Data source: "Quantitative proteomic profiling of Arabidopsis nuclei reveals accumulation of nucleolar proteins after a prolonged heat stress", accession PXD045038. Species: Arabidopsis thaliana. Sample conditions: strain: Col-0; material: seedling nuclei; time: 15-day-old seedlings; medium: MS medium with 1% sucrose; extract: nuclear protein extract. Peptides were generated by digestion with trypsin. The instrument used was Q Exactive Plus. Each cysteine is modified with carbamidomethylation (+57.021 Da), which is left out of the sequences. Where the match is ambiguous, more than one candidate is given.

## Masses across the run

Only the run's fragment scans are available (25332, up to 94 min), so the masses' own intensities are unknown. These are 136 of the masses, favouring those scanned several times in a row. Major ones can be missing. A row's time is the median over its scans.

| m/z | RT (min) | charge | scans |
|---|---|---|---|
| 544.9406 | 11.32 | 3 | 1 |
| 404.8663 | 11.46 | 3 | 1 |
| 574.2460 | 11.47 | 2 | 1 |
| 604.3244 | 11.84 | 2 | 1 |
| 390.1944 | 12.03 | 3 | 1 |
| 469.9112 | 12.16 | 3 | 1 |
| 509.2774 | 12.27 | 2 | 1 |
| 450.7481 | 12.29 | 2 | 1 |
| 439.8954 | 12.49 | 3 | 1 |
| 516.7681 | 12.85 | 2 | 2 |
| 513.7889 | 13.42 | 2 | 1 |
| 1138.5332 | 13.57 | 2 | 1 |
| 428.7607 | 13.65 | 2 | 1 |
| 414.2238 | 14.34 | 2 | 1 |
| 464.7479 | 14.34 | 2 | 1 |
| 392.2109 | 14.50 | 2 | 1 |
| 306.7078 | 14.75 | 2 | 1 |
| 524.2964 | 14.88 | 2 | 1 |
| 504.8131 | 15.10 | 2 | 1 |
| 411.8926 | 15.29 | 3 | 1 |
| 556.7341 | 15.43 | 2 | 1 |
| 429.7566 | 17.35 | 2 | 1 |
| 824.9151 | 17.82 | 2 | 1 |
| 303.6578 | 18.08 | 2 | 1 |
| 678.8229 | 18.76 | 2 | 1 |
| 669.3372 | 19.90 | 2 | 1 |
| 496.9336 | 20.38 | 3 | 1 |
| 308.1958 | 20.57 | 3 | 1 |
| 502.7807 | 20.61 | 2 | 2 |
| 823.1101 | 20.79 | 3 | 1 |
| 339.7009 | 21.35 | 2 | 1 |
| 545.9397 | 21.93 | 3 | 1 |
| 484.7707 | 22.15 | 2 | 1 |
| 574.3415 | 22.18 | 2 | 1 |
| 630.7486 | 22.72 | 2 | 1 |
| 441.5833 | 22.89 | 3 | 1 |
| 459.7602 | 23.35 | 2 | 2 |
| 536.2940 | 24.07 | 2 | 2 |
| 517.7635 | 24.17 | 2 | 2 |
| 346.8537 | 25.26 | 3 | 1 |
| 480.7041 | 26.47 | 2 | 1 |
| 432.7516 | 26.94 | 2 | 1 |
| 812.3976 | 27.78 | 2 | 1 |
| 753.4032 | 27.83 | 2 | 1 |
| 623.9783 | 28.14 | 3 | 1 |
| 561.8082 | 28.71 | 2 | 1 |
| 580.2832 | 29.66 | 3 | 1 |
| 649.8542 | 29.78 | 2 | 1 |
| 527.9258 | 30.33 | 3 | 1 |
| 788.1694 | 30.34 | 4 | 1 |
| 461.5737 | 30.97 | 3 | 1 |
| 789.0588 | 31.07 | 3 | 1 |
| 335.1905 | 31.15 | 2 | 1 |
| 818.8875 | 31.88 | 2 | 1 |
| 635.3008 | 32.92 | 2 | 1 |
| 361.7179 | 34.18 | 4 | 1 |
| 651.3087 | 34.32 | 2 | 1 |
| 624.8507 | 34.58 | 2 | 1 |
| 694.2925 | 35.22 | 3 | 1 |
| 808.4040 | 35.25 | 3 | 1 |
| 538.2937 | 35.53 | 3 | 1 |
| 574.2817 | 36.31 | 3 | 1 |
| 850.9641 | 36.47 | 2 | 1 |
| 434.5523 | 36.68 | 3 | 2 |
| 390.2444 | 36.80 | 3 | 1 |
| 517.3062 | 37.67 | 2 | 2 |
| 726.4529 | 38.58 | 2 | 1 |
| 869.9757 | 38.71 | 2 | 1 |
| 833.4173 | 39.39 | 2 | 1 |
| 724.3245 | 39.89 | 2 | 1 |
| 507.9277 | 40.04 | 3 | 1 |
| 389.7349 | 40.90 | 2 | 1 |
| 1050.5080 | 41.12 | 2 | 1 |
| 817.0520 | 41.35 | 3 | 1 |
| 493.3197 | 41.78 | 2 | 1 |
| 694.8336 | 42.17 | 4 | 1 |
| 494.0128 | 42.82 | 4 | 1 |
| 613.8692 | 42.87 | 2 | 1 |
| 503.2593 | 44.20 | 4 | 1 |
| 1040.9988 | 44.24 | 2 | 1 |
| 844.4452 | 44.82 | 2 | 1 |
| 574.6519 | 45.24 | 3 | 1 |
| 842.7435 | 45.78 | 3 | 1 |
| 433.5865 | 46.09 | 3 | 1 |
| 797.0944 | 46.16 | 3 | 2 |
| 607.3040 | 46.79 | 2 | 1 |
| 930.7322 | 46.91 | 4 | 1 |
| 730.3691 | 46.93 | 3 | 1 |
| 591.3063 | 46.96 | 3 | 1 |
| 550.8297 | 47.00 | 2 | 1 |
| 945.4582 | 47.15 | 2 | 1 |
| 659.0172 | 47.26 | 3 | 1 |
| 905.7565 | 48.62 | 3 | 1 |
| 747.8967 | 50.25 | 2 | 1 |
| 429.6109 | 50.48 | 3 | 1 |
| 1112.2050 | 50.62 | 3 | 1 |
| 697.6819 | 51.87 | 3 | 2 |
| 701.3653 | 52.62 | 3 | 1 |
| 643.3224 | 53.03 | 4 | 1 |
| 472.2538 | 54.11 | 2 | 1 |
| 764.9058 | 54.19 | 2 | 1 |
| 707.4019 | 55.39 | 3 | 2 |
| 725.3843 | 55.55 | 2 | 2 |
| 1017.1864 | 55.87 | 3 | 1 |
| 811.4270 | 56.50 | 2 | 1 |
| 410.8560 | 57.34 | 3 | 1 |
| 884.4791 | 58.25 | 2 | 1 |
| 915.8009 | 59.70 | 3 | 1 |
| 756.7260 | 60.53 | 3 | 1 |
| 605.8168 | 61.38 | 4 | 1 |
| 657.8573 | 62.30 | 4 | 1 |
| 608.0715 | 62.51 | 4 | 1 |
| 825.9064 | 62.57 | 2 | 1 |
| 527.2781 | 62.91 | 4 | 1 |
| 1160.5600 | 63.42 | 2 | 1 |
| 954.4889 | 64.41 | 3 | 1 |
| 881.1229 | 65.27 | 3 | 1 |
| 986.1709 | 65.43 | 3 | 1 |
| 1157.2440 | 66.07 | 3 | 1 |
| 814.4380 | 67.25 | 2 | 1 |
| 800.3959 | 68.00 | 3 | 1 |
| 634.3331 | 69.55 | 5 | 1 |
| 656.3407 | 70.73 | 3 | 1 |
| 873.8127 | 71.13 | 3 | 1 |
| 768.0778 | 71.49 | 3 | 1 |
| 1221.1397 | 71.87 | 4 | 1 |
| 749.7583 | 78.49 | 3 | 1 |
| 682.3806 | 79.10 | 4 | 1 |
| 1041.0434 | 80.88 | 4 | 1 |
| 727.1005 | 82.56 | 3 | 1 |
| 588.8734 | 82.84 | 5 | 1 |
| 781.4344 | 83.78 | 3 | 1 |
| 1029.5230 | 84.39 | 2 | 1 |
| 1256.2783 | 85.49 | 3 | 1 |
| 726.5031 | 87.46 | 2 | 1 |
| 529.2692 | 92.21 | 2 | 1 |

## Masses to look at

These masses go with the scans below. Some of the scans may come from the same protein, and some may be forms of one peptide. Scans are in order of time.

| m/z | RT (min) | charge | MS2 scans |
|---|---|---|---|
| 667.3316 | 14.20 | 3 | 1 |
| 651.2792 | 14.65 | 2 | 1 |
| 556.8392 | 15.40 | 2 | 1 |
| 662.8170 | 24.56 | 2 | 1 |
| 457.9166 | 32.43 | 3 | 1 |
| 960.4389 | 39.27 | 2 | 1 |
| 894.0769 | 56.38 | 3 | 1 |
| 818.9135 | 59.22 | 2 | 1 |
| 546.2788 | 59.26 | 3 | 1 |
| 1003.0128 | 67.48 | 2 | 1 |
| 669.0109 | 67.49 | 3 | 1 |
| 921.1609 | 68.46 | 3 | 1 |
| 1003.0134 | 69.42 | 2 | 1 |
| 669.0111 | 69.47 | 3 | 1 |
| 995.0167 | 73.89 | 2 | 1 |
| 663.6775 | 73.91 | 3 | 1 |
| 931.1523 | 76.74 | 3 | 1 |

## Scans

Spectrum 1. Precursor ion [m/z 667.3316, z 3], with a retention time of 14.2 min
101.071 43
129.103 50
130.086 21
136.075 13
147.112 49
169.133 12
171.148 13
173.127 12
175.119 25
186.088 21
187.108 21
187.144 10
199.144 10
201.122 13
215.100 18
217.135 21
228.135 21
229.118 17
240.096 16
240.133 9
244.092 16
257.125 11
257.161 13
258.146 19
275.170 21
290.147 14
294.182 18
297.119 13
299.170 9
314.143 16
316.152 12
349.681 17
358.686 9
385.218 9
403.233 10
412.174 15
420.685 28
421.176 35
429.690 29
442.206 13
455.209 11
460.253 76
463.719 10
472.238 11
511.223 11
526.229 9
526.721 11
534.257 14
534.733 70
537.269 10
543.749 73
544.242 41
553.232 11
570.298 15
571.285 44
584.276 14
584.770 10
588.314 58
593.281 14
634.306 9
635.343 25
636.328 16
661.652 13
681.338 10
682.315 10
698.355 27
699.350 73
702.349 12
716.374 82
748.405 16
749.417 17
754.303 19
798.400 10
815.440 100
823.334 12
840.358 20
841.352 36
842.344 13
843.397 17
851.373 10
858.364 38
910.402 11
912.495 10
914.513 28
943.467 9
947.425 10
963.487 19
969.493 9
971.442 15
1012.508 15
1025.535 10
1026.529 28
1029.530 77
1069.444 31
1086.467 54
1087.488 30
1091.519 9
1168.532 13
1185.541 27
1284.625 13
Possible identities:
* QDQRENSIDVVQQGQQK (almost certain)
Fragment matches: 815.440 is y7; 716.374 is y6; 1029.530 is y9; 460.253 is y4; 699.350 is y6-NH3; 543.749 is b9^2; 534.733 is b9-H2O^2; 588.314 is y5; 1086.467 is b9; 129.103 is y1-H2O; 147.112 is y1; 571.285 is y5-NH3; 101.071 is a1; 858.364 is b7; 841.352 is b7-NH3; 421.176 is b7-NH3^2; 1069.444 is b9-NH3; 429.690 is b7^2; 914.513 is y8; 420.685 is b7-H2O^2; 1185.541 is b10; 186.088 is int. QG; 275.170 is y2; 130.086 is y1-NH3; 228.135 is int. VQ; 840.358 is b7-H2O; 258.146 is y2-NH3; 754.303 is b6-NH3; 229.118 is int. ID; 244.092 is b2; 971.442 is b8; 1012.508 is y9-NH3; 593.281 is b10^2; 584.276 is b10-H2O^2; 171.148 is int. VV-CO; 1168.532 is b10-NH3; 201.122 is int. SI; 257.161 is y2-H2O; 661.652 is parent-NH3^3; 442.206 is int. QQGQ; 1284.625 is b11; 316.152 is int. SID; 173.127 is int. SI-CO; 257.125 is int. QQ; 511.223 is b4-NH3; 798.400 is y7-NH3; 584.770 is b10-NH3^2; 403.233 is y3; 199.144 is int. VV; 634.306 is b11-NH3^2; 385.218 is y3-H2O; 358.686 is y6^2; 943.467 is a8

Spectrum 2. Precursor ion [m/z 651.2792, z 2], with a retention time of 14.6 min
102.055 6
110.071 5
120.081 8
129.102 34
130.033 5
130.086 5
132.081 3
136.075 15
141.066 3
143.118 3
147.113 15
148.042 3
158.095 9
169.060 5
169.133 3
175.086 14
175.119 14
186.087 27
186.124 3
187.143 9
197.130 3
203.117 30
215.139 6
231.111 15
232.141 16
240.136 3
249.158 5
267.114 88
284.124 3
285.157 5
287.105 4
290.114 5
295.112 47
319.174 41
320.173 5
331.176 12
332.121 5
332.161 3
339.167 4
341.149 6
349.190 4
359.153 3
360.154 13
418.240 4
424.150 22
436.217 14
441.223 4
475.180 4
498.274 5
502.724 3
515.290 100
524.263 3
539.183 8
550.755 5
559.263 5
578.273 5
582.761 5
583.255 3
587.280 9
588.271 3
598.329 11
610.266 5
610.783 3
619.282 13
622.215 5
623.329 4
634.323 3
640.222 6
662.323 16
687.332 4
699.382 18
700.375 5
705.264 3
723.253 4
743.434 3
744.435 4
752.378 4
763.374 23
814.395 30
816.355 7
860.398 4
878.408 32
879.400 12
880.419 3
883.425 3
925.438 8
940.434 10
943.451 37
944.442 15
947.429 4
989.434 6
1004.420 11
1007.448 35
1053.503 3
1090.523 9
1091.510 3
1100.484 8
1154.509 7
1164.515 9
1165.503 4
Possible identities:
* M(ox)FEDTM(ox)PVSGR (almost certain)
Fragment matches: 515.290 is y5; 267.114 is a2; 295.112 is b2; 319.174 is y3; 943.451 is y9-CH4SO; 1007.448 is y9; 878.408 is y8; 763.374 is y7; 424.150 is b3; 699.382 is y7-CH4SO; 232.141 is y2; 662.323 is y6; 231.111 is b2-CH4SO; 175.119 is y1; 360.154 is b3-CH4SO; 619.282 is parent-CH4SO^2; 598.329 is y6-CH4SO; 158.095 is y1-NH3; 539.183 is b4; 120.081 is imm F; 1154.509 is y10; 989.434 is y9-H2O; 640.222 is b5; 102.055 is imm E; 498.274 is y5-NH3; 622.215 is b5-H2O; 860.398 is y8-H2O; 418.240 is y4; 475.180 is b4-CH4SO; 169.133 is int. PV-CO; 197.130 is int. PV

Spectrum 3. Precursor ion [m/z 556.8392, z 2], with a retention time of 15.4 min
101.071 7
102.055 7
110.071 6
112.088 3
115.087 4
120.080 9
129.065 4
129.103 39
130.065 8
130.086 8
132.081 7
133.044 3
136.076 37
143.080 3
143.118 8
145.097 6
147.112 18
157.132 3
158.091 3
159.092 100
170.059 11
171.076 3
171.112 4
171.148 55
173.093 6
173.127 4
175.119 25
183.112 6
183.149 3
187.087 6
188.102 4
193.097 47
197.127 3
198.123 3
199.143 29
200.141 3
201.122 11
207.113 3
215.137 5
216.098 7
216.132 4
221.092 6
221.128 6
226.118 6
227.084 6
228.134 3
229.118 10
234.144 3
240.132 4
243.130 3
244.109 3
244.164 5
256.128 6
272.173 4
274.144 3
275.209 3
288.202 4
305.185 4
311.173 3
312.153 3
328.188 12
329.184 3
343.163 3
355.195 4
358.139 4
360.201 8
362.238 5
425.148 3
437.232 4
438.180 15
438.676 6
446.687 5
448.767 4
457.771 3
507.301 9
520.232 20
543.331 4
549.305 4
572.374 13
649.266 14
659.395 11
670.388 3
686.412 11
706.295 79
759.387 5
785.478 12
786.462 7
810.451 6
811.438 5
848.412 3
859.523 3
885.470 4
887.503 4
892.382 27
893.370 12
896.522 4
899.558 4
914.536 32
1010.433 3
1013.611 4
Possible identities:
* VVEVNPISKK (almost certain)
Fragment matches: 171.148 is a2; 129.103 is y1-H2O; 914.536 is y8; 199.143 is b2; 147.112 is y1; 572.374 is y5; 785.478 is y7; 328.188 is b3; 686.412 is y6; 507.301 is y9^2; 130.086 is y1-NH3; 102.055 is imm E; 362.238 is y3; 1013.611 is y9; 448.767 is y8-H2O^2; 896.522 is y8-H2O; 275.209 is y2; 457.771 is y8^2

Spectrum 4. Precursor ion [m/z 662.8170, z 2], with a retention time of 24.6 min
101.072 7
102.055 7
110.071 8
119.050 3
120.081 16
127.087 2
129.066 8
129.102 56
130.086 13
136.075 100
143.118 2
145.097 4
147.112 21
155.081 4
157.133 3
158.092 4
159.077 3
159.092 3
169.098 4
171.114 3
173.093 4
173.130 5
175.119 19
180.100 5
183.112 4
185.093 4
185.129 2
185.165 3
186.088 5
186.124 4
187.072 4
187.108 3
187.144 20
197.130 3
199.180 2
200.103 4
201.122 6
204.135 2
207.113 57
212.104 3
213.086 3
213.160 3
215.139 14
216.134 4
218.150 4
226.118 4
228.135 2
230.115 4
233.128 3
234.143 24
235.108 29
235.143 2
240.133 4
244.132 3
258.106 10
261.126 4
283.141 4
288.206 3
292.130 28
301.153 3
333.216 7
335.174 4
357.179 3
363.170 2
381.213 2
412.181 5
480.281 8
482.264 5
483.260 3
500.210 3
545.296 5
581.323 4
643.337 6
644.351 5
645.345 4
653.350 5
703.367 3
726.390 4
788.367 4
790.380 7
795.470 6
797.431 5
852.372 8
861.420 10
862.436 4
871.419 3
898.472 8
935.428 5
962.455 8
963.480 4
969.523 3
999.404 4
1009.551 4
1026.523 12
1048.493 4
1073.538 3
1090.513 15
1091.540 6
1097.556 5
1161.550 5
Possible identities:
* YAGATAM(ox)YFVSK (almost certain)
Fragment matches: 136.075 is imm Y; 207.113 is a2; 129.102 is y1-H2O; 235.108 is b2; 292.130 is b3; 234.143 is y2; 147.112 is y1; 120.081 is imm F; 1090.513 is y10; 130.086 is y1-NH3; 1026.523 is y10-CH4SO; 861.420 is y7; 962.455 is y8; 129.066 is int. AG; 480.281 is y4; 790.380 is y6; 101.072 is int. AG-CO; 333.216 is y3; 643.337 is y5; 1161.550 is y11; 1097.556 is y11-CH4SO; 155.081 is int. AT-H2O; 335.174 is a4; 216.134 is y2-H2O; 200.103 is int. AGA; 145.097 is int. AT-CO; 169.098 is int. VS-H2O; 173.093 is int. AT; 230.115 is int. GAT; 212.104 is int. GAT-H2O; 187.108 is int. VS; 363.170 is b4

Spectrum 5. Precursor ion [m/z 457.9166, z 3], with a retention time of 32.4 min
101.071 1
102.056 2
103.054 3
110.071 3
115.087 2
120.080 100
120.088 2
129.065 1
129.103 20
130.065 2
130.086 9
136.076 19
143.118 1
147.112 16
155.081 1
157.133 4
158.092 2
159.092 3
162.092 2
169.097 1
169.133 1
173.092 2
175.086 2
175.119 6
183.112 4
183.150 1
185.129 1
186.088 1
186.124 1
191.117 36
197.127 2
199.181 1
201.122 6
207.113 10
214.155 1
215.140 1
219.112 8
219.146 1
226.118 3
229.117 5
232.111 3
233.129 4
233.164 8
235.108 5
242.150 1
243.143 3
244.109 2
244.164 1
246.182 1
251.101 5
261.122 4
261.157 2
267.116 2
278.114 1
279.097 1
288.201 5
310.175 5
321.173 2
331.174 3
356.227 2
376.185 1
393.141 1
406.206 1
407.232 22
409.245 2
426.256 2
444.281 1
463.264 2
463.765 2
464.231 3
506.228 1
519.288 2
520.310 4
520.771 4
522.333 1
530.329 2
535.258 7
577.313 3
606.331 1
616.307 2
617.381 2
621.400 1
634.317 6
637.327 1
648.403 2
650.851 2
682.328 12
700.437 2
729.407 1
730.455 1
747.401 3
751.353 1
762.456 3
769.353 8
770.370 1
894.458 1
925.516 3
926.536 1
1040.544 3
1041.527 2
Possible identities:
* AFLDYNKIPYK (almost certain)
Fragment matches: 120.080 is imm F; 191.117 is a2; 407.232 is y3; 129.103 is y1-H2O; 136.076 is imm Y; 147.112 is y1; 130.086 is y1-NH3; 219.112 is b2; 233.164 is int. FL-CO; 201.122 is int. LD-CO; 310.175 is y2; 251.101 is int. DY-CO; 229.117 is int. LD; 520.771 is y8^2; 233.129 is int. PY-CO; 520.310 is y4; 261.122 is int. PY; 577.313 is y9^2; 762.456 is y6; 1040.544 is y8; 925.516 is y7; 243.143 is int. NK; 519.288 is int. YNKI; 463.765 is y7^2 M+1; 463.264 is y7^2; 648.403 is y5; 650.851 is y10^2; 356.227 is int. NKI; 261.157 is int. FL; 278.114 is int. YN; 376.185 is int. FLD; 279.097 is int. DY; 393.141 is int. DYN; 406.206 is int. YNK

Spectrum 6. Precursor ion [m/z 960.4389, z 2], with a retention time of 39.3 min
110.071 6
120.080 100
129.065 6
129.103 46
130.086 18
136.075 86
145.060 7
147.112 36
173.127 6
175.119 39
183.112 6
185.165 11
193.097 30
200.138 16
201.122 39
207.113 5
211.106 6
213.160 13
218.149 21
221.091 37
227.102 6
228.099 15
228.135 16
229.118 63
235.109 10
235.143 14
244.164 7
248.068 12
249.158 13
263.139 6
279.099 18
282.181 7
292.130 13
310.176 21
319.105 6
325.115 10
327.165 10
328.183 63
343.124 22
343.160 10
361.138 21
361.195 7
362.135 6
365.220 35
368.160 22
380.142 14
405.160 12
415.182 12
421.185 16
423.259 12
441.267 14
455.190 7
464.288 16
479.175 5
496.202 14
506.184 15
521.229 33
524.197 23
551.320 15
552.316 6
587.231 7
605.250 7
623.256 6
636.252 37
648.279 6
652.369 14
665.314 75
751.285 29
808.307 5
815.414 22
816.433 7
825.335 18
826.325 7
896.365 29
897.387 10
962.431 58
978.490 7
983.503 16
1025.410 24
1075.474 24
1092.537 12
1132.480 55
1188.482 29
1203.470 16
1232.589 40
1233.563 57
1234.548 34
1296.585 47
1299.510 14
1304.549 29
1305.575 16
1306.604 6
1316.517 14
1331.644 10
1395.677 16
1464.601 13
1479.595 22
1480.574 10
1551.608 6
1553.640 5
Possible identities:
* EVVLYQYEACPFCNK (almost certain)
Fragment matches: 120.080 is imm F; 136.075 is imm Y; 665.314 is y5; 229.118 is b2; 328.183 is b3; 129.103 is y1-H2O; 201.122 is a2; 147.112 is y1; 1188.482 is y9; 896.365 is y7; 1025.410 is y8; 1479.595 is y11; 310.176 is b3-H2O; 130.086 is y1-NH3; 825.335 is y6; 421.185 is y3; 441.267 is b4; 1316.517 is y10; 1299.510 is y10-NH3; 423.259 is b4-H2O; 405.160 is int. CPF; 455.190 is int. YQY; 211.106 is b2-H2O; 648.279 is y5-NH3; 808.307 is y6-NH3

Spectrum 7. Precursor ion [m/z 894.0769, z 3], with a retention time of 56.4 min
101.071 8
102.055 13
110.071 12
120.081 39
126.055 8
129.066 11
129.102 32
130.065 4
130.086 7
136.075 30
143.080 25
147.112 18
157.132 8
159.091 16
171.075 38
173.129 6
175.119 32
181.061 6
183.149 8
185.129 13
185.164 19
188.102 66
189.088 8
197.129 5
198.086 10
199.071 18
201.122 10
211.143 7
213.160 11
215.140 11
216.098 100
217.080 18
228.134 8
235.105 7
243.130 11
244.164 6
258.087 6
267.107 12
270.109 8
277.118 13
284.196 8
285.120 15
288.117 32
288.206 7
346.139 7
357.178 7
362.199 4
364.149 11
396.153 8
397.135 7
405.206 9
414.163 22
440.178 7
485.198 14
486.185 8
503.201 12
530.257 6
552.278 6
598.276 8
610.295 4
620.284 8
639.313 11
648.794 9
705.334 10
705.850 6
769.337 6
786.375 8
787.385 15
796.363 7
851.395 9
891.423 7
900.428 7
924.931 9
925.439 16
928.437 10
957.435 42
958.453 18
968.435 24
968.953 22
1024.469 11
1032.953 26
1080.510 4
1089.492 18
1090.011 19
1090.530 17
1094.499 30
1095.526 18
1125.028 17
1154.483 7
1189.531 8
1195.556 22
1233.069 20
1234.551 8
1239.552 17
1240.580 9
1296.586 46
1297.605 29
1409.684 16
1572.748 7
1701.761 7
Possible identities:
* NTSEALESFEYITTHGNFSFTER (almost certain)
Fragment matches: 216.098 is b2; 188.102 is a2; 1296.586 is y11; 957.435 is y8; 120.081 is imm F; 171.075 is int. TS-H2O; 288.117 is int. SEA; 175.119 is y1; 136.075 is imm Y; 1094.499 is y9; 1032.953 is y17^2; 968.435 is y16^2; 1195.556 is y10; 414.163 is b4-H2O; 1233.069 is y21^2; 1089.492 is y18^2; 217.080 is int. SE; 199.071 is b2-NH3; 1125.028 is y19^2; 925.439 is y15^2 M+1; 1409.684 is y12; 285.120 is b3-H2O; 485.198 is b5-H2O; 102.055 is imm E; 277.118 is int. FE; 185.129 is int. AL; 503.201 is b5; 110.071 is imm H; 639.313 is y5; 215.140 is int. IT; 1024.469 is y17-NH3^2; 364.149 is int. ESF; 705.334 is y12^2; 198.086 is b2-H2O; 405.206 is y3; 851.395 is y14^2; 648.794 is y11^2; 924.931 is y15^2; 486.185 is b5-NH3; 598.276 is y10^2; 189.088 is int. TS; 786.375 is y6; 270.109 is int. SEA-H2O; 157.132 is int. AL-CO; 1189.531 is y20^2; 235.105 is int. SF; 346.139 is int. ESF-H2O; 440.178 is int. FEY; 1701.761 is y14; 900.428 is y7; 1572.748 is y13; 552.278 is y4; 769.337 is y6-NH3; 197.129 is int. IT-H2O; 1080.510 is y18-H2O^2

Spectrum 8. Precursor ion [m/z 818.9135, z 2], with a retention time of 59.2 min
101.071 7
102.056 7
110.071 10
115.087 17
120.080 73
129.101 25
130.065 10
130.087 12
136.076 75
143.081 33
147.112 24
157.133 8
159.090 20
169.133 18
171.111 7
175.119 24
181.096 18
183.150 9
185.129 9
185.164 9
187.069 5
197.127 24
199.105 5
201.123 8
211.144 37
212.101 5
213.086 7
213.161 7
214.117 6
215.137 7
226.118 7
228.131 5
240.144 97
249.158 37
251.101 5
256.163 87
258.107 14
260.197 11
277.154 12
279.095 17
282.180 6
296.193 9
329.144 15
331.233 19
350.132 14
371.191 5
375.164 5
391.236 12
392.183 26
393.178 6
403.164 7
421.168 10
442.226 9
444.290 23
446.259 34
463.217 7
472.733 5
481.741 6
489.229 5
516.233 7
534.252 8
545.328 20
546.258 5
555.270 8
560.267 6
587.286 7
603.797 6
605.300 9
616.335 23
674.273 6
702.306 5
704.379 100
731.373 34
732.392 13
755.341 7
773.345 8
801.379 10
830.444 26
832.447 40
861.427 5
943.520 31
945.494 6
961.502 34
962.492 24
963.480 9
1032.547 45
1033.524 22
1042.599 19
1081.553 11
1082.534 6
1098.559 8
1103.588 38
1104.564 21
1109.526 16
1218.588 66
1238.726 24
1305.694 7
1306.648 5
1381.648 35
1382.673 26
Possible identities:
* AALYDAAETWVDALK (almost certain)
Fragment matches: 256.163 is b3; 136.076 is imm Y; 1218.588 is y11; 1032.547 is y9; 832.447 is y7; 1103.588 is y10; 1381.648 is y12; 961.502 is y8; 446.259 is y4; 143.081 is b2; 392.183 is int. LYD; 129.101 is y1-H2O; 147.112 is y1; 159.090 is imm W; 545.328 is y5; 331.233 is y3; 115.087 is a2; 350.132 is int. YDA; 258.107 is int. DAA; 130.087 is y1-NH3; 260.197 is y2; 421.168 is int. YDAA; 605.300 is b6; 534.252 is b5; 463.217 is int. ALYD; 587.286 is b6-H2O; 102.056 is imm E; 472.733 is y8-NH3^2

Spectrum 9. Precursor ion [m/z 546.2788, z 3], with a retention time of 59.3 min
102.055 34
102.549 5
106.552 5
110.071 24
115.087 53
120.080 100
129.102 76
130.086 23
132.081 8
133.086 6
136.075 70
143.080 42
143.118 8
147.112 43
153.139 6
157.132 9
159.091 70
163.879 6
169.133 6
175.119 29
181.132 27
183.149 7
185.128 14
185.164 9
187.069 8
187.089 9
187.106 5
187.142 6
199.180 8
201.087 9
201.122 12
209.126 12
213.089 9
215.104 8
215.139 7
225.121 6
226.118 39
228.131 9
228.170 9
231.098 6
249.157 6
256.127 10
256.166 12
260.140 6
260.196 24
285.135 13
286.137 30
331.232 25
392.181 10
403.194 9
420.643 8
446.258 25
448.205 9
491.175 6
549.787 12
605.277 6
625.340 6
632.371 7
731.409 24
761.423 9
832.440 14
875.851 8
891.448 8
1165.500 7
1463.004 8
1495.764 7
Same neutral mass as scan 8, at another charge and at about the same time. Shared peaks include that scan's b2, b3, y1, y2, y3, y4 and y7.
Possible identities:
* AALYDAAETWVDALK (almost certain)
Fragment matches: 129.102 is y1-H2O; 136.075 is imm Y; 159.091 is imm W; 115.087 is a2; 147.112 is y1; 143.080 is b2; 102.055 is imm E; 286.137 is int. VDA; 446.258 is y4; 331.232 is y3; 260.196 is y2; 731.409 is y6; 130.086 is y1-NH3; 832.440 is y7; 256.166 is b3; 392.181 is int. LYD; 228.170 is a3

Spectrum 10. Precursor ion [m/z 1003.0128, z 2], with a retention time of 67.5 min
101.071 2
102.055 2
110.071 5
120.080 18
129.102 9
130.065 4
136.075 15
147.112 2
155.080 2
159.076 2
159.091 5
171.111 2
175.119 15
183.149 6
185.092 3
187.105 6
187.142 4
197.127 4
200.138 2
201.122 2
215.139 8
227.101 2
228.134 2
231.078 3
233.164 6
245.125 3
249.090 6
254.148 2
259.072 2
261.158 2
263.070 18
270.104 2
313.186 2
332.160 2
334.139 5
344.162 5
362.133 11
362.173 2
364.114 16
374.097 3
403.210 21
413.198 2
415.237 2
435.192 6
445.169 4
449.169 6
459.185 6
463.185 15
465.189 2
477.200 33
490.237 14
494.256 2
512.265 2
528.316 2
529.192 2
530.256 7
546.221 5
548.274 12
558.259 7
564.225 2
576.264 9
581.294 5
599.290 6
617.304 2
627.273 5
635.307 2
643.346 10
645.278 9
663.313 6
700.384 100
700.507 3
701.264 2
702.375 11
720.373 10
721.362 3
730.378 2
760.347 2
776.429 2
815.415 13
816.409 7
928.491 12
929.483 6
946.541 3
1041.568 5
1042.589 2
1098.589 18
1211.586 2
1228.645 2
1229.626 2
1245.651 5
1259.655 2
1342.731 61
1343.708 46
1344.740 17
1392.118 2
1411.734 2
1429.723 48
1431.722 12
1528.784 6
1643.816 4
Possible identities:
* LTM(ox)DVSPFGLLDPLSPMR (almost certain)
Fragment matches: 700.384 is y6; 1342.731 is y12; 1429.723 is y13; 477.200 is b4; 403.210 is y3; 120.080 is imm F; 263.070 is int. M(ox)D; 1098.589 is y10; 364.114 is int. TM(ox)D; 175.119 is y1; 463.185 is int. TM(ox)DV; 490.237 is y4; 815.415 is y7; 928.491 is y8; 548.274 is a5; 362.133 is int. M(ox)DV; 643.346 is int. PFGLLD; 576.264 is b5; 645.278 is b6-H2O; 215.139 is b2; 558.259 is b5-H2O; 663.313 is b6; 1528.784 is y14; 187.105 is int. VS; 459.185 is b4-H2O; 449.169 is int. M(ox)DVS; 249.090 is int. TM(ox); 1041.568 is y9; 344.162 is b3-H2O; 1245.651 is y11; 1643.816 is y15; 197.127 is b2-H2O; 187.142 is a2; 185.092 is int. SP; 245.125 is int. PF; 231.078 is int. TM(ox)-H2O; 512.265 is b5-CH4SO; 635.307 is a6; 1228.645 is y11-NH3; 362.173 is b3; 1411.734 is y13-H2O; 332.160 is int. SPF; 413.198 is b4-CH4SO; 171.111 is int. GL; 201.122 is int. LS; 528.316 is int. PFGLL; 760.347 is b7

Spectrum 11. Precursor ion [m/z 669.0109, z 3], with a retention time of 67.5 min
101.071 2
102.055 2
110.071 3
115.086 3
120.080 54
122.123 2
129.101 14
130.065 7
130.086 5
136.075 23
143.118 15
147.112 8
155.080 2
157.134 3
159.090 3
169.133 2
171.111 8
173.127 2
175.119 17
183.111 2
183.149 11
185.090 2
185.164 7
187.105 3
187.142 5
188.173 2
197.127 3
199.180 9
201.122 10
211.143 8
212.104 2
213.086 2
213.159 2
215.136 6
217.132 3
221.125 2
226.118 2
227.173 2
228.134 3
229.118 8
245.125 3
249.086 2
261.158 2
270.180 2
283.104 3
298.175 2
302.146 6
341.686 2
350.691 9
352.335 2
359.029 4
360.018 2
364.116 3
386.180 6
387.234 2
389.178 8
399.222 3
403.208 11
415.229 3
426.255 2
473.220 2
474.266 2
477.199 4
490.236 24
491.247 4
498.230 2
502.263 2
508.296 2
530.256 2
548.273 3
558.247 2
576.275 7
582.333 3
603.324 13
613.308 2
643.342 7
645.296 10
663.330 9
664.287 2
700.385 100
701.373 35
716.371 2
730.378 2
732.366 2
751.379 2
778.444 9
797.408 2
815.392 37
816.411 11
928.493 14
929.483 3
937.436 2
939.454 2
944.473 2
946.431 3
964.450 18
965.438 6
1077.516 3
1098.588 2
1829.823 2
Same neutral mass as scan 10, at another charge and at about the same time. The peaks in common include that scan's b4, b5, y1, y3, y4, y6, y8 and y10.
Possible identities:
* LTM(ox)DVSPFGLLDPLSPMR (almost certain)
Fragment matches: 700.385 is y6; 120.080 is imm F; 815.392 is y7; 490.236 is y4; 964.450 is b9; 175.119 is y1; 143.118 is int. GL-CO; 928.493 is y8; 603.324 is y5; 183.149 is int. PL-CO; 403.208 is y3; 645.296 is b6-H2O; 201.122 is int. LS; 663.330 is parent-NH3^3; 350.691 is y6^2; 199.180 is int. LL-CO; 211.143 is int. PL; 171.111 is int. GL; 229.118 is int. LD; 389.178 is int. SPFG; 643.342 is int. PFGLLD; 576.275 is b5; 386.180 is y3-NH3; 215.136 is b2; 302.146 is int. PFG; 187.142 is a2; 477.199 is b4; 415.229 is int. PFGL; 946.431 is b9-H2O; 1077.516 is b10; 197.127 is b2-H2O; 217.132 is int. PF-CO; 399.222 is int. GLLD; 548.273 is a5; 245.125 is int. PF; 187.105 is int. VS; 364.116 is int. TM(ox)D; 173.127 is int. LS-CO; 185.090 is int. SP; 213.086 is int. DP; 298.175 is b3-CH4SO; 797.408 is y7-H2O; 227.173 is int. LL; 558.247 is b5-H2O; 249.086 is int. TM(ox); 1098.588 is y10; 473.220 is y4-NH3; 183.111 is int. LS-H2O; 341.686 is y6-H2O^2

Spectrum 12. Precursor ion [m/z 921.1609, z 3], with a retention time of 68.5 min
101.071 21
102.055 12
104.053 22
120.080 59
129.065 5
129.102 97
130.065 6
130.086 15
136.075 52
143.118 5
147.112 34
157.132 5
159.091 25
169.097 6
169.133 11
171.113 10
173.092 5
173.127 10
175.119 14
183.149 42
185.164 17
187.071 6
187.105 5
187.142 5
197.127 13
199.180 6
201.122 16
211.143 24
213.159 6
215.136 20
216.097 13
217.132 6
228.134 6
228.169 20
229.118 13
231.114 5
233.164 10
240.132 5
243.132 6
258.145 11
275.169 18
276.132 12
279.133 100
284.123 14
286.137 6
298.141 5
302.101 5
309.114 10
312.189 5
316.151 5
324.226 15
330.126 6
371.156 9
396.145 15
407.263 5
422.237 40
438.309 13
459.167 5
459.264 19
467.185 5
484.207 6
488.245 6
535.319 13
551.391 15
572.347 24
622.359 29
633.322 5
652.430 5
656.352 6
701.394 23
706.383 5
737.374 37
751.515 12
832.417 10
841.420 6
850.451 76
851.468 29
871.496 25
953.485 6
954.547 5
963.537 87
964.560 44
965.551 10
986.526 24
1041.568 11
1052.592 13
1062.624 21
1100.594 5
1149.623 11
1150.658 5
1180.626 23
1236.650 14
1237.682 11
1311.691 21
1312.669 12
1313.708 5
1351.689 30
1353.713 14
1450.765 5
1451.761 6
Possible identities:
* KVPILTVDGEQMVDSSVIIDSLFQK (almost certain)
Fragment matches: 129.102 is y1-H2O; 963.537 is y8; 850.451 is y7; 120.080 is imm F; 422.237 is y3; 737.374 is y6; 147.112 is y1; 1351.689 is y12; 622.359 is y5; 211.143 is b2-NH3; 1180.626 is b11; 104.053 is imm M; 101.071 is imm Q; 1311.691 is b12; 1062.624 is y9; 228.169 is b2; 275.169 is y2; 324.226 is int. PIL; 551.391 is b5; 130.086 is y1-NH3; 1236.650 is y11; 438.309 is b4; 535.319 is y4; 1052.592 is b10; 102.055 is imm E; 751.515 is b7; 1149.623 is y10; 258.145 is y2-NH3; 656.352 is b12^2; 841.420 is b16-H2O^2; 1451.761 is y13 M+1; 652.430 is b6; 316.151 is int. TVD; 1450.765 is y13

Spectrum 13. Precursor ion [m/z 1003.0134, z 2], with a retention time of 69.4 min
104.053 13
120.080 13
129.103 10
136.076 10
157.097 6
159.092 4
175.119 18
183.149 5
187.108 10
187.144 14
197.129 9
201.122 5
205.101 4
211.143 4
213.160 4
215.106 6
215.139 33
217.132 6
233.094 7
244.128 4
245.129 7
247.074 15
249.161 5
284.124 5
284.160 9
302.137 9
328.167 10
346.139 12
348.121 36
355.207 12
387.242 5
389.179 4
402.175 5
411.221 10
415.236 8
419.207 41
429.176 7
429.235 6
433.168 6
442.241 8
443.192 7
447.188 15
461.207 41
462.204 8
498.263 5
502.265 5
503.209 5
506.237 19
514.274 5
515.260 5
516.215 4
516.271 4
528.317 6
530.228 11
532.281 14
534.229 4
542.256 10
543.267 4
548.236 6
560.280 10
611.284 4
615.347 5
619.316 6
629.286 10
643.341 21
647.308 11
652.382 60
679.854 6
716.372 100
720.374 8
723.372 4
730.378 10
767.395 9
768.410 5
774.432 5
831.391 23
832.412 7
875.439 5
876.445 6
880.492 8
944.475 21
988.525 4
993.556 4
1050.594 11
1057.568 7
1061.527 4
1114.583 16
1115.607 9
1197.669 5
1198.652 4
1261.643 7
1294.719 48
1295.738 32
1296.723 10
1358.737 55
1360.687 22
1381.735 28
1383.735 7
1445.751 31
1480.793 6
Possible identities:
* LTMDVSPFGLLDPLSPM(ox)R (almost certain)
Fragment matches: 716.372 is y6; 1358.737 is y12; 461.207 is b4; 419.207 is y3; 348.121 is int. TMD; 215.139 is b2; 1445.751 is y13; 1381.735 is y13-CH4SO; 831.391 is y7; 944.475 is y8; 643.341 is int. PFGLLD; 506.237 is y4; 175.119 is y1; 1114.583 is y10; 247.074 is int. MD; 447.188 is int. TMDV; 187.144 is a2; 532.281 is a5; 104.053 is imm M; 120.080 is imm F; 346.139 is int. MDV; 355.207 is y3-CH4SO; 647.308 is b6; 1050.594 is y10-CH4SO; 187.108 is int. VS; 560.280 is b5; 542.256 is b5-H2O; 629.286 is b6-H2O; 328.167 is b3-H2O; 284.160 is int. VSP; 197.129 is b2-H2O; 442.241 is y4-CH4SO; 245.129 is int. PF; 443.192 is b4-H2O; 233.094 is int. TM; 1261.643 is y11; 1057.568 is y9; 619.316 is y5; 217.132 is int. PF-CO; 679.854 is y12^2; 528.317 is int. PFGLL; 201.122 is int. LS; 402.175 is y3-NH3; 183.149 is int. PL-CO; 211.143 is int. PL; 205.101 is int. TM-CO; 389.179 is int. SPFG; 723.372 is y13^2; 1061.527 is b10

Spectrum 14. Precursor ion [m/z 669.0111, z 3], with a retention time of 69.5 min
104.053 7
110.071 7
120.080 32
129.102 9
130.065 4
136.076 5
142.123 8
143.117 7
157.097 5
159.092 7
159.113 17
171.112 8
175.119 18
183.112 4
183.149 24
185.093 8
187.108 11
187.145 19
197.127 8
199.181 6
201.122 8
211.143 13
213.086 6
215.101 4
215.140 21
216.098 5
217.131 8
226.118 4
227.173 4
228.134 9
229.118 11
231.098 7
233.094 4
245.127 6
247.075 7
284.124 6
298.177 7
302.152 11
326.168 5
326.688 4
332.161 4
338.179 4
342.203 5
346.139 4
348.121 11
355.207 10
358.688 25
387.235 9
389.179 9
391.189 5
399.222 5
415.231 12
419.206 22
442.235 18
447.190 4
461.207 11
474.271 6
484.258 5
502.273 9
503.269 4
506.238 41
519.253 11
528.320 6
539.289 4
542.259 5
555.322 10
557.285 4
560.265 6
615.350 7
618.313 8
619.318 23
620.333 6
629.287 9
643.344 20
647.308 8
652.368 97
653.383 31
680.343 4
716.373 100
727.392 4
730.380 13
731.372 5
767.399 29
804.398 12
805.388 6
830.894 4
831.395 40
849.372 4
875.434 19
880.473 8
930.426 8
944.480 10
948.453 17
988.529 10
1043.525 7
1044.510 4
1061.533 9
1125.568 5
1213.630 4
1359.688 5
Same neutral mass as scan 13, at another charge and at about the same time. Recurring here: scan 13's b10, y1, y3, y4, y5, y6, y7 and y8.
Possible identities:
* LTMDVSPFGLLDPLSPM(ox)R (almost certain)
Fragment matches: 716.373 is y6; 506.238 is y4; 831.395 is y7; 120.080 is imm F; 767.399 is y7-CH4SO; 358.688 is y6^2; 619.318 is y5; 419.206 is y3; 215.140 is b2; 643.344 is int. PFGLLD; 187.145 is a2; 175.119 is y1; 948.453 is b9; 415.231 is int. PFGL; 461.207 is b4; 302.152 is int. PFG; 348.121 is int. TMD; 555.322 is y5-CH4SO; 944.480 is y8; 355.207 is y3-CH4SO; 1061.533 is b10; 629.287 is b6-H2O; 389.179 is int. SPFG; 930.426 is b9-H2O; 647.308 is b6; 197.127 is b2-H2O; 298.177 is int. PLS; 1043.525 is b10-H2O; 104.053 is imm M; 560.265 is b5; 528.320 is int. PFGLL; 399.222 is int. GLLD; 342.203 is int. LLD; 326.168 is int. LDP; 542.259 is b5-H2O; 447.190 is int. TMDV; 332.161 is int. SPF

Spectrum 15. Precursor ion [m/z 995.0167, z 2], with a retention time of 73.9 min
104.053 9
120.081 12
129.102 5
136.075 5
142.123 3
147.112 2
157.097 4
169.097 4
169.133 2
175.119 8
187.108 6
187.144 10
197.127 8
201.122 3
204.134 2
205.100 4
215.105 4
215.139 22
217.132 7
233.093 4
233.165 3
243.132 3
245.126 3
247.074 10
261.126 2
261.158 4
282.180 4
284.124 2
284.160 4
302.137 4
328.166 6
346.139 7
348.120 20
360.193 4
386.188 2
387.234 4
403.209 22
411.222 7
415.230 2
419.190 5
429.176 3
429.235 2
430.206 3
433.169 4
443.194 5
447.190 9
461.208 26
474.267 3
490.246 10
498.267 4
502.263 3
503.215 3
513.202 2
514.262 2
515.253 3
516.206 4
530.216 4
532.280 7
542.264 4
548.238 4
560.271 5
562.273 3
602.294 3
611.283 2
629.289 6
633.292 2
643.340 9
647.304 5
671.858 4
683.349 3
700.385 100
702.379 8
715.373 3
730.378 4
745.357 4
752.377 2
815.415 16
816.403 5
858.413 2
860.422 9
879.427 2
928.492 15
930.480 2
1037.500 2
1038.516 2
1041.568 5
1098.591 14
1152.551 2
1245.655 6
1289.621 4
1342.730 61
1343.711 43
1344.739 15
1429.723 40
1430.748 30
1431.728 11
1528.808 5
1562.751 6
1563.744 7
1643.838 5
Against scan 11, the neutral mass is about 15.99 Da lighter. Recurring here: that scan's b2, y1, y3, y4, y6, y8 and y10. Shifted by that mass: that scan's b4 to 461.208, b5 to 560.271.
Possible identities:
* LTMDVSPFGLLDPLSPMR (almost certain)
Fragment matches: 700.385 is y6; 1342.730 is y12; 1429.723 is y13; 461.208 is b4; 215.139 is b2; 403.209 is y3; 348.120 is int. TMD; 815.415 is y7; 928.492 is y8; 1098.591 is y10; 120.081 is imm F; 490.246 is y4; 187.144 is a2; 247.074 is int. MD; 447.190 is int. TMDV; 643.340 is int. PFGLLD; 104.053 is imm M; 175.119 is y1; 197.127 is b2-H2O; 346.139 is int. MDV; 217.132 is int. PF-CO; 532.280 is a5; 187.108 is int. VS; 1245.655 is y11; 629.289 is b6-H2O; 328.166 is b3-H2O; 1041.568 is y9; 560.271 is b5; 1643.838 is y15; 443.194 is b4-H2O; 1528.808 is y14; 647.304 is b6; 1289.621 is b12; 284.160 is int. VSP; 169.097 is int. VS-H2O; 671.858 is y12^2; 205.100 is int. TM-CO; 233.093 is int. TM; 542.264 is b5-H2O; 245.126 is int. PF; 715.373 is y13^2; 683.349 is y6-NH3; 201.122 is int. LS; 415.230 is int. PFGL; 386.188 is y3-NH3; 879.427 is y16-NH3^2

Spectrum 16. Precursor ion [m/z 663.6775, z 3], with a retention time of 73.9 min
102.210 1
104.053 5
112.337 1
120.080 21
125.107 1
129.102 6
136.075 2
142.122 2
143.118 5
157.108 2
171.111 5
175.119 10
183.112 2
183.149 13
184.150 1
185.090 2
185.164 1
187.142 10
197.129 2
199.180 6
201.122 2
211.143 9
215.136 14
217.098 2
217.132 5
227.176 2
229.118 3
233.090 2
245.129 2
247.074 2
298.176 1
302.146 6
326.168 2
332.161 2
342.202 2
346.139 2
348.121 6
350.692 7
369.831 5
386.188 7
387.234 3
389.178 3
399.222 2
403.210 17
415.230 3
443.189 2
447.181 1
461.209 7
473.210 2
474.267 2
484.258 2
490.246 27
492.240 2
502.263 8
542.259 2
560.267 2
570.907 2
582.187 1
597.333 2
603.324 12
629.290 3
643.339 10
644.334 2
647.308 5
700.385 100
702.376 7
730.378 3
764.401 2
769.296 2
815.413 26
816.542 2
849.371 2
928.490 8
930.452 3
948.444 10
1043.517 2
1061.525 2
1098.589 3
Same neutral mass as scan 15, at another charge and at about the same time. Recurring here: scan 15's b6, y1, y3, y4, y6, y7, y8 and y10.
Possible identities:
* LTMDVSPFGLLDPLSPMR (almost certain)
Fragment matches: 700.385 is y6; 490.246 is y4; 815.413 is y7; 120.080 is imm F; 403.210 is y3; 215.136 is b2; 183.149 is int. PL-CO; 603.324 is y5; 187.142 is a2; 175.119 is y1; 948.444 is b9; 643.339 is int. PFGLLD; 211.143 is int. PL; 928.490 is y8; 350.692 is y6^2; 386.188 is y3-NH3; 461.209 is b4; 302.146 is int. PFG; 348.121 is int. TMD; 199.180 is int. LL-CO; 143.118 is int. GL-CO; 217.132 is int. PF-CO; 104.053 is imm M; 647.308 is b6; 171.111 is int. GL; 415.230 is int. PFGL; 629.290 is b6-H2O; 229.118 is int. LD; 389.178 is int. SPFG; 1098.589 is y10; 930.452 is b9-H2O; 1043.517 is b10-H2O; 1061.525 is b10; 201.122 is int. LS; 227.176 is int. LL; 473.210 is y4-NH3; 443.189 is b4-H2O; 247.074 is int. MD; 185.090 is int. SP; 197.129 is b2-H2O; 245.129 is int. PF; 560.267 is b5; 342.202 is int. LLD; 183.112 is int. LS-H2O; 542.259 is b5-H2O; 346.139 is int. MDV; 399.222 is int. GLLD; 332.161 is int. SPF; 157.108 is y1-H2O; 326.168 is int. LDP; 298.176 is int. PLS; 184.150 is int. PL-CO M+1

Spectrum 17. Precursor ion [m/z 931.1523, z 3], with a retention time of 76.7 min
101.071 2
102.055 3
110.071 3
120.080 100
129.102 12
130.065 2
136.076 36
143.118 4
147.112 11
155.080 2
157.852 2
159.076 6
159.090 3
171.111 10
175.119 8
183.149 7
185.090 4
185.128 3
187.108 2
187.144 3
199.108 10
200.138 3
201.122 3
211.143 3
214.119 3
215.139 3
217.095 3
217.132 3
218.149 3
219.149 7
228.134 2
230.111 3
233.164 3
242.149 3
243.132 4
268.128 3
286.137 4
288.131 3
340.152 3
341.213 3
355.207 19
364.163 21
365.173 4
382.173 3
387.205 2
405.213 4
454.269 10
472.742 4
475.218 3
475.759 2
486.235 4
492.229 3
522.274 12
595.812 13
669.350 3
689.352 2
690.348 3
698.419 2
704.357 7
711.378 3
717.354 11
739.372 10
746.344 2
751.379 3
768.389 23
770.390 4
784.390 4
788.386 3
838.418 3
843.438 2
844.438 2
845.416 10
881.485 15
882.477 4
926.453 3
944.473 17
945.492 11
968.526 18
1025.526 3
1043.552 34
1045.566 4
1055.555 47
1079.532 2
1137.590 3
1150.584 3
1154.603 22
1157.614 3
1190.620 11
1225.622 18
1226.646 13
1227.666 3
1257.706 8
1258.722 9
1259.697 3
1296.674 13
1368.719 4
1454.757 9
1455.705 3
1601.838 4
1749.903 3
Possible identities:
* TPSFAGGVAGVVFFSAAAVSSLGQEVHAK (almost certain)
Fragment matches: 120.080 is imm F; 1055.555 is y10; 1043.552 is b12; 768.389 is y7; 1154.603 is y11; 364.163 is int. FFS-H2O; 355.207 is y3; 968.526 is y9; 944.473 is b11; 881.485 is y8; 1296.674 is y13; 129.102 is y1-H2O; 717.354 is b8; 147.112 is y1; 1190.620 is b13; 845.416 is b10; 199.108 is b2; 171.111 is a2; 454.269 is y4; 1454.757 is y15; 159.076 is int. SA; 770.390 is b9-H2O; 286.137 is b3; 185.090 is int. PS; 486.235 is b5-H2O; 1601.838 is y16; 218.149 is y2; 230.111 is int. SAA; 102.055 is imm E; 200.138 is y2-H2O; 1025.526 is b12-H2O; 201.122 is y2-NH3; 751.379 is y7-NH3; 268.128 is b3-H2O; 110.071 is imm H; 242.149 is int. AAV; 382.173 is int. FFS; 214.119 is int. GGV; 788.386 is b9; 1137.590 is y11-NH3; 711.378 is y6; 187.108 is int. VS; 228.134 is int. GVA; 101.071 is imm Q; 475.759 is y9-H2O^2

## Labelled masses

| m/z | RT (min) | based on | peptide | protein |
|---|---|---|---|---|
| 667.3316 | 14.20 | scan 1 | QDQRENSIDVVQQGQQK | HSP21 |
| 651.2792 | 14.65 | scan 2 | M(ox)FEDTM(ox)PVSGR | HSP21 |
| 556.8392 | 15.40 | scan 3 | VVEVNPISKK | Prostaglandin E synthase 2 (A0A5S9YBA4) |
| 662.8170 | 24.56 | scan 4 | YAGATAM(ox)YFVSK | Prostaglandin E synthase 2 (A0A5S9YBA4) |
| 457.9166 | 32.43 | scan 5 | AFLDYNKIPYK | Prostaglandin E synthase 2 (A0A5S9YBA4) |
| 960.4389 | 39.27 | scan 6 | EVVLYQYEACPFCNK | Prostaglandin E synthase 2 (A0A5S9YBA4) |
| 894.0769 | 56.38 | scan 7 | NTSEALESFEYITTHGNFSFTER | Prostaglandin E synthase 2 (A0A5S9YBA4) |
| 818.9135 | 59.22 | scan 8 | AALYDAAETWVDALK | Prostaglandin E synthase 2 (A0A5S9YBA4) |
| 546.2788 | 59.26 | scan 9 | AALYDAAETWVDALK | Prostaglandin E synthase 2 (A0A5S9YBA4) |
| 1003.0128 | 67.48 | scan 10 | LTM(ox)DVSPFGLLDPLSPMR | HSP21 |
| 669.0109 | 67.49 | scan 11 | LTM(ox)DVSPFGLLDPLSPMR | HSP21 |
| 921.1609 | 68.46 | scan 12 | KVPILTVDGEQMVDSSVIIDSLFQK | Prostaglandin E synthase 2 (A0A5S9YBA4) |
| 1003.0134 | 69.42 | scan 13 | LTMDVSPFGLLDPLSPM(ox)R | HSP21 |
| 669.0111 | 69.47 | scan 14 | LTMDVSPFGLLDPLSPM(ox)R | HSP21 |
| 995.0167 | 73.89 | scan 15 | LTMDVSPFGLLDPLSPMR | HSP21 |
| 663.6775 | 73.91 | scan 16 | LTMDVSPFGLLDPLSPMR | HSP21 |
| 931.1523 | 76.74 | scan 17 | TPSFAGGVAGVVFFSAAAVSSLGQEVHAK | Prostaglandin E synthase 2 (A0A5S9YBA4) |

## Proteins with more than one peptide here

- Scans 1, 2, 10, 11, 13, 14, 15 and 16: 3 peptides of Heat shock protein 21, chloroplastic (HSP21, P31170). These scans cover residues 45-61, 76-93 and 105-115 of its 227 residues.
- Scans 3, 4, 5, 6, 7, 8, 9, 12 and 17: 8 peptides of Prostaglandin E synthase 2 (C24_LOCUS24223, A0A5S9YBA4). These scans cover residues 49-77, 87-101, 104-124, 133-157, 192-214, 219-230 and 243-257 of its 816 residues.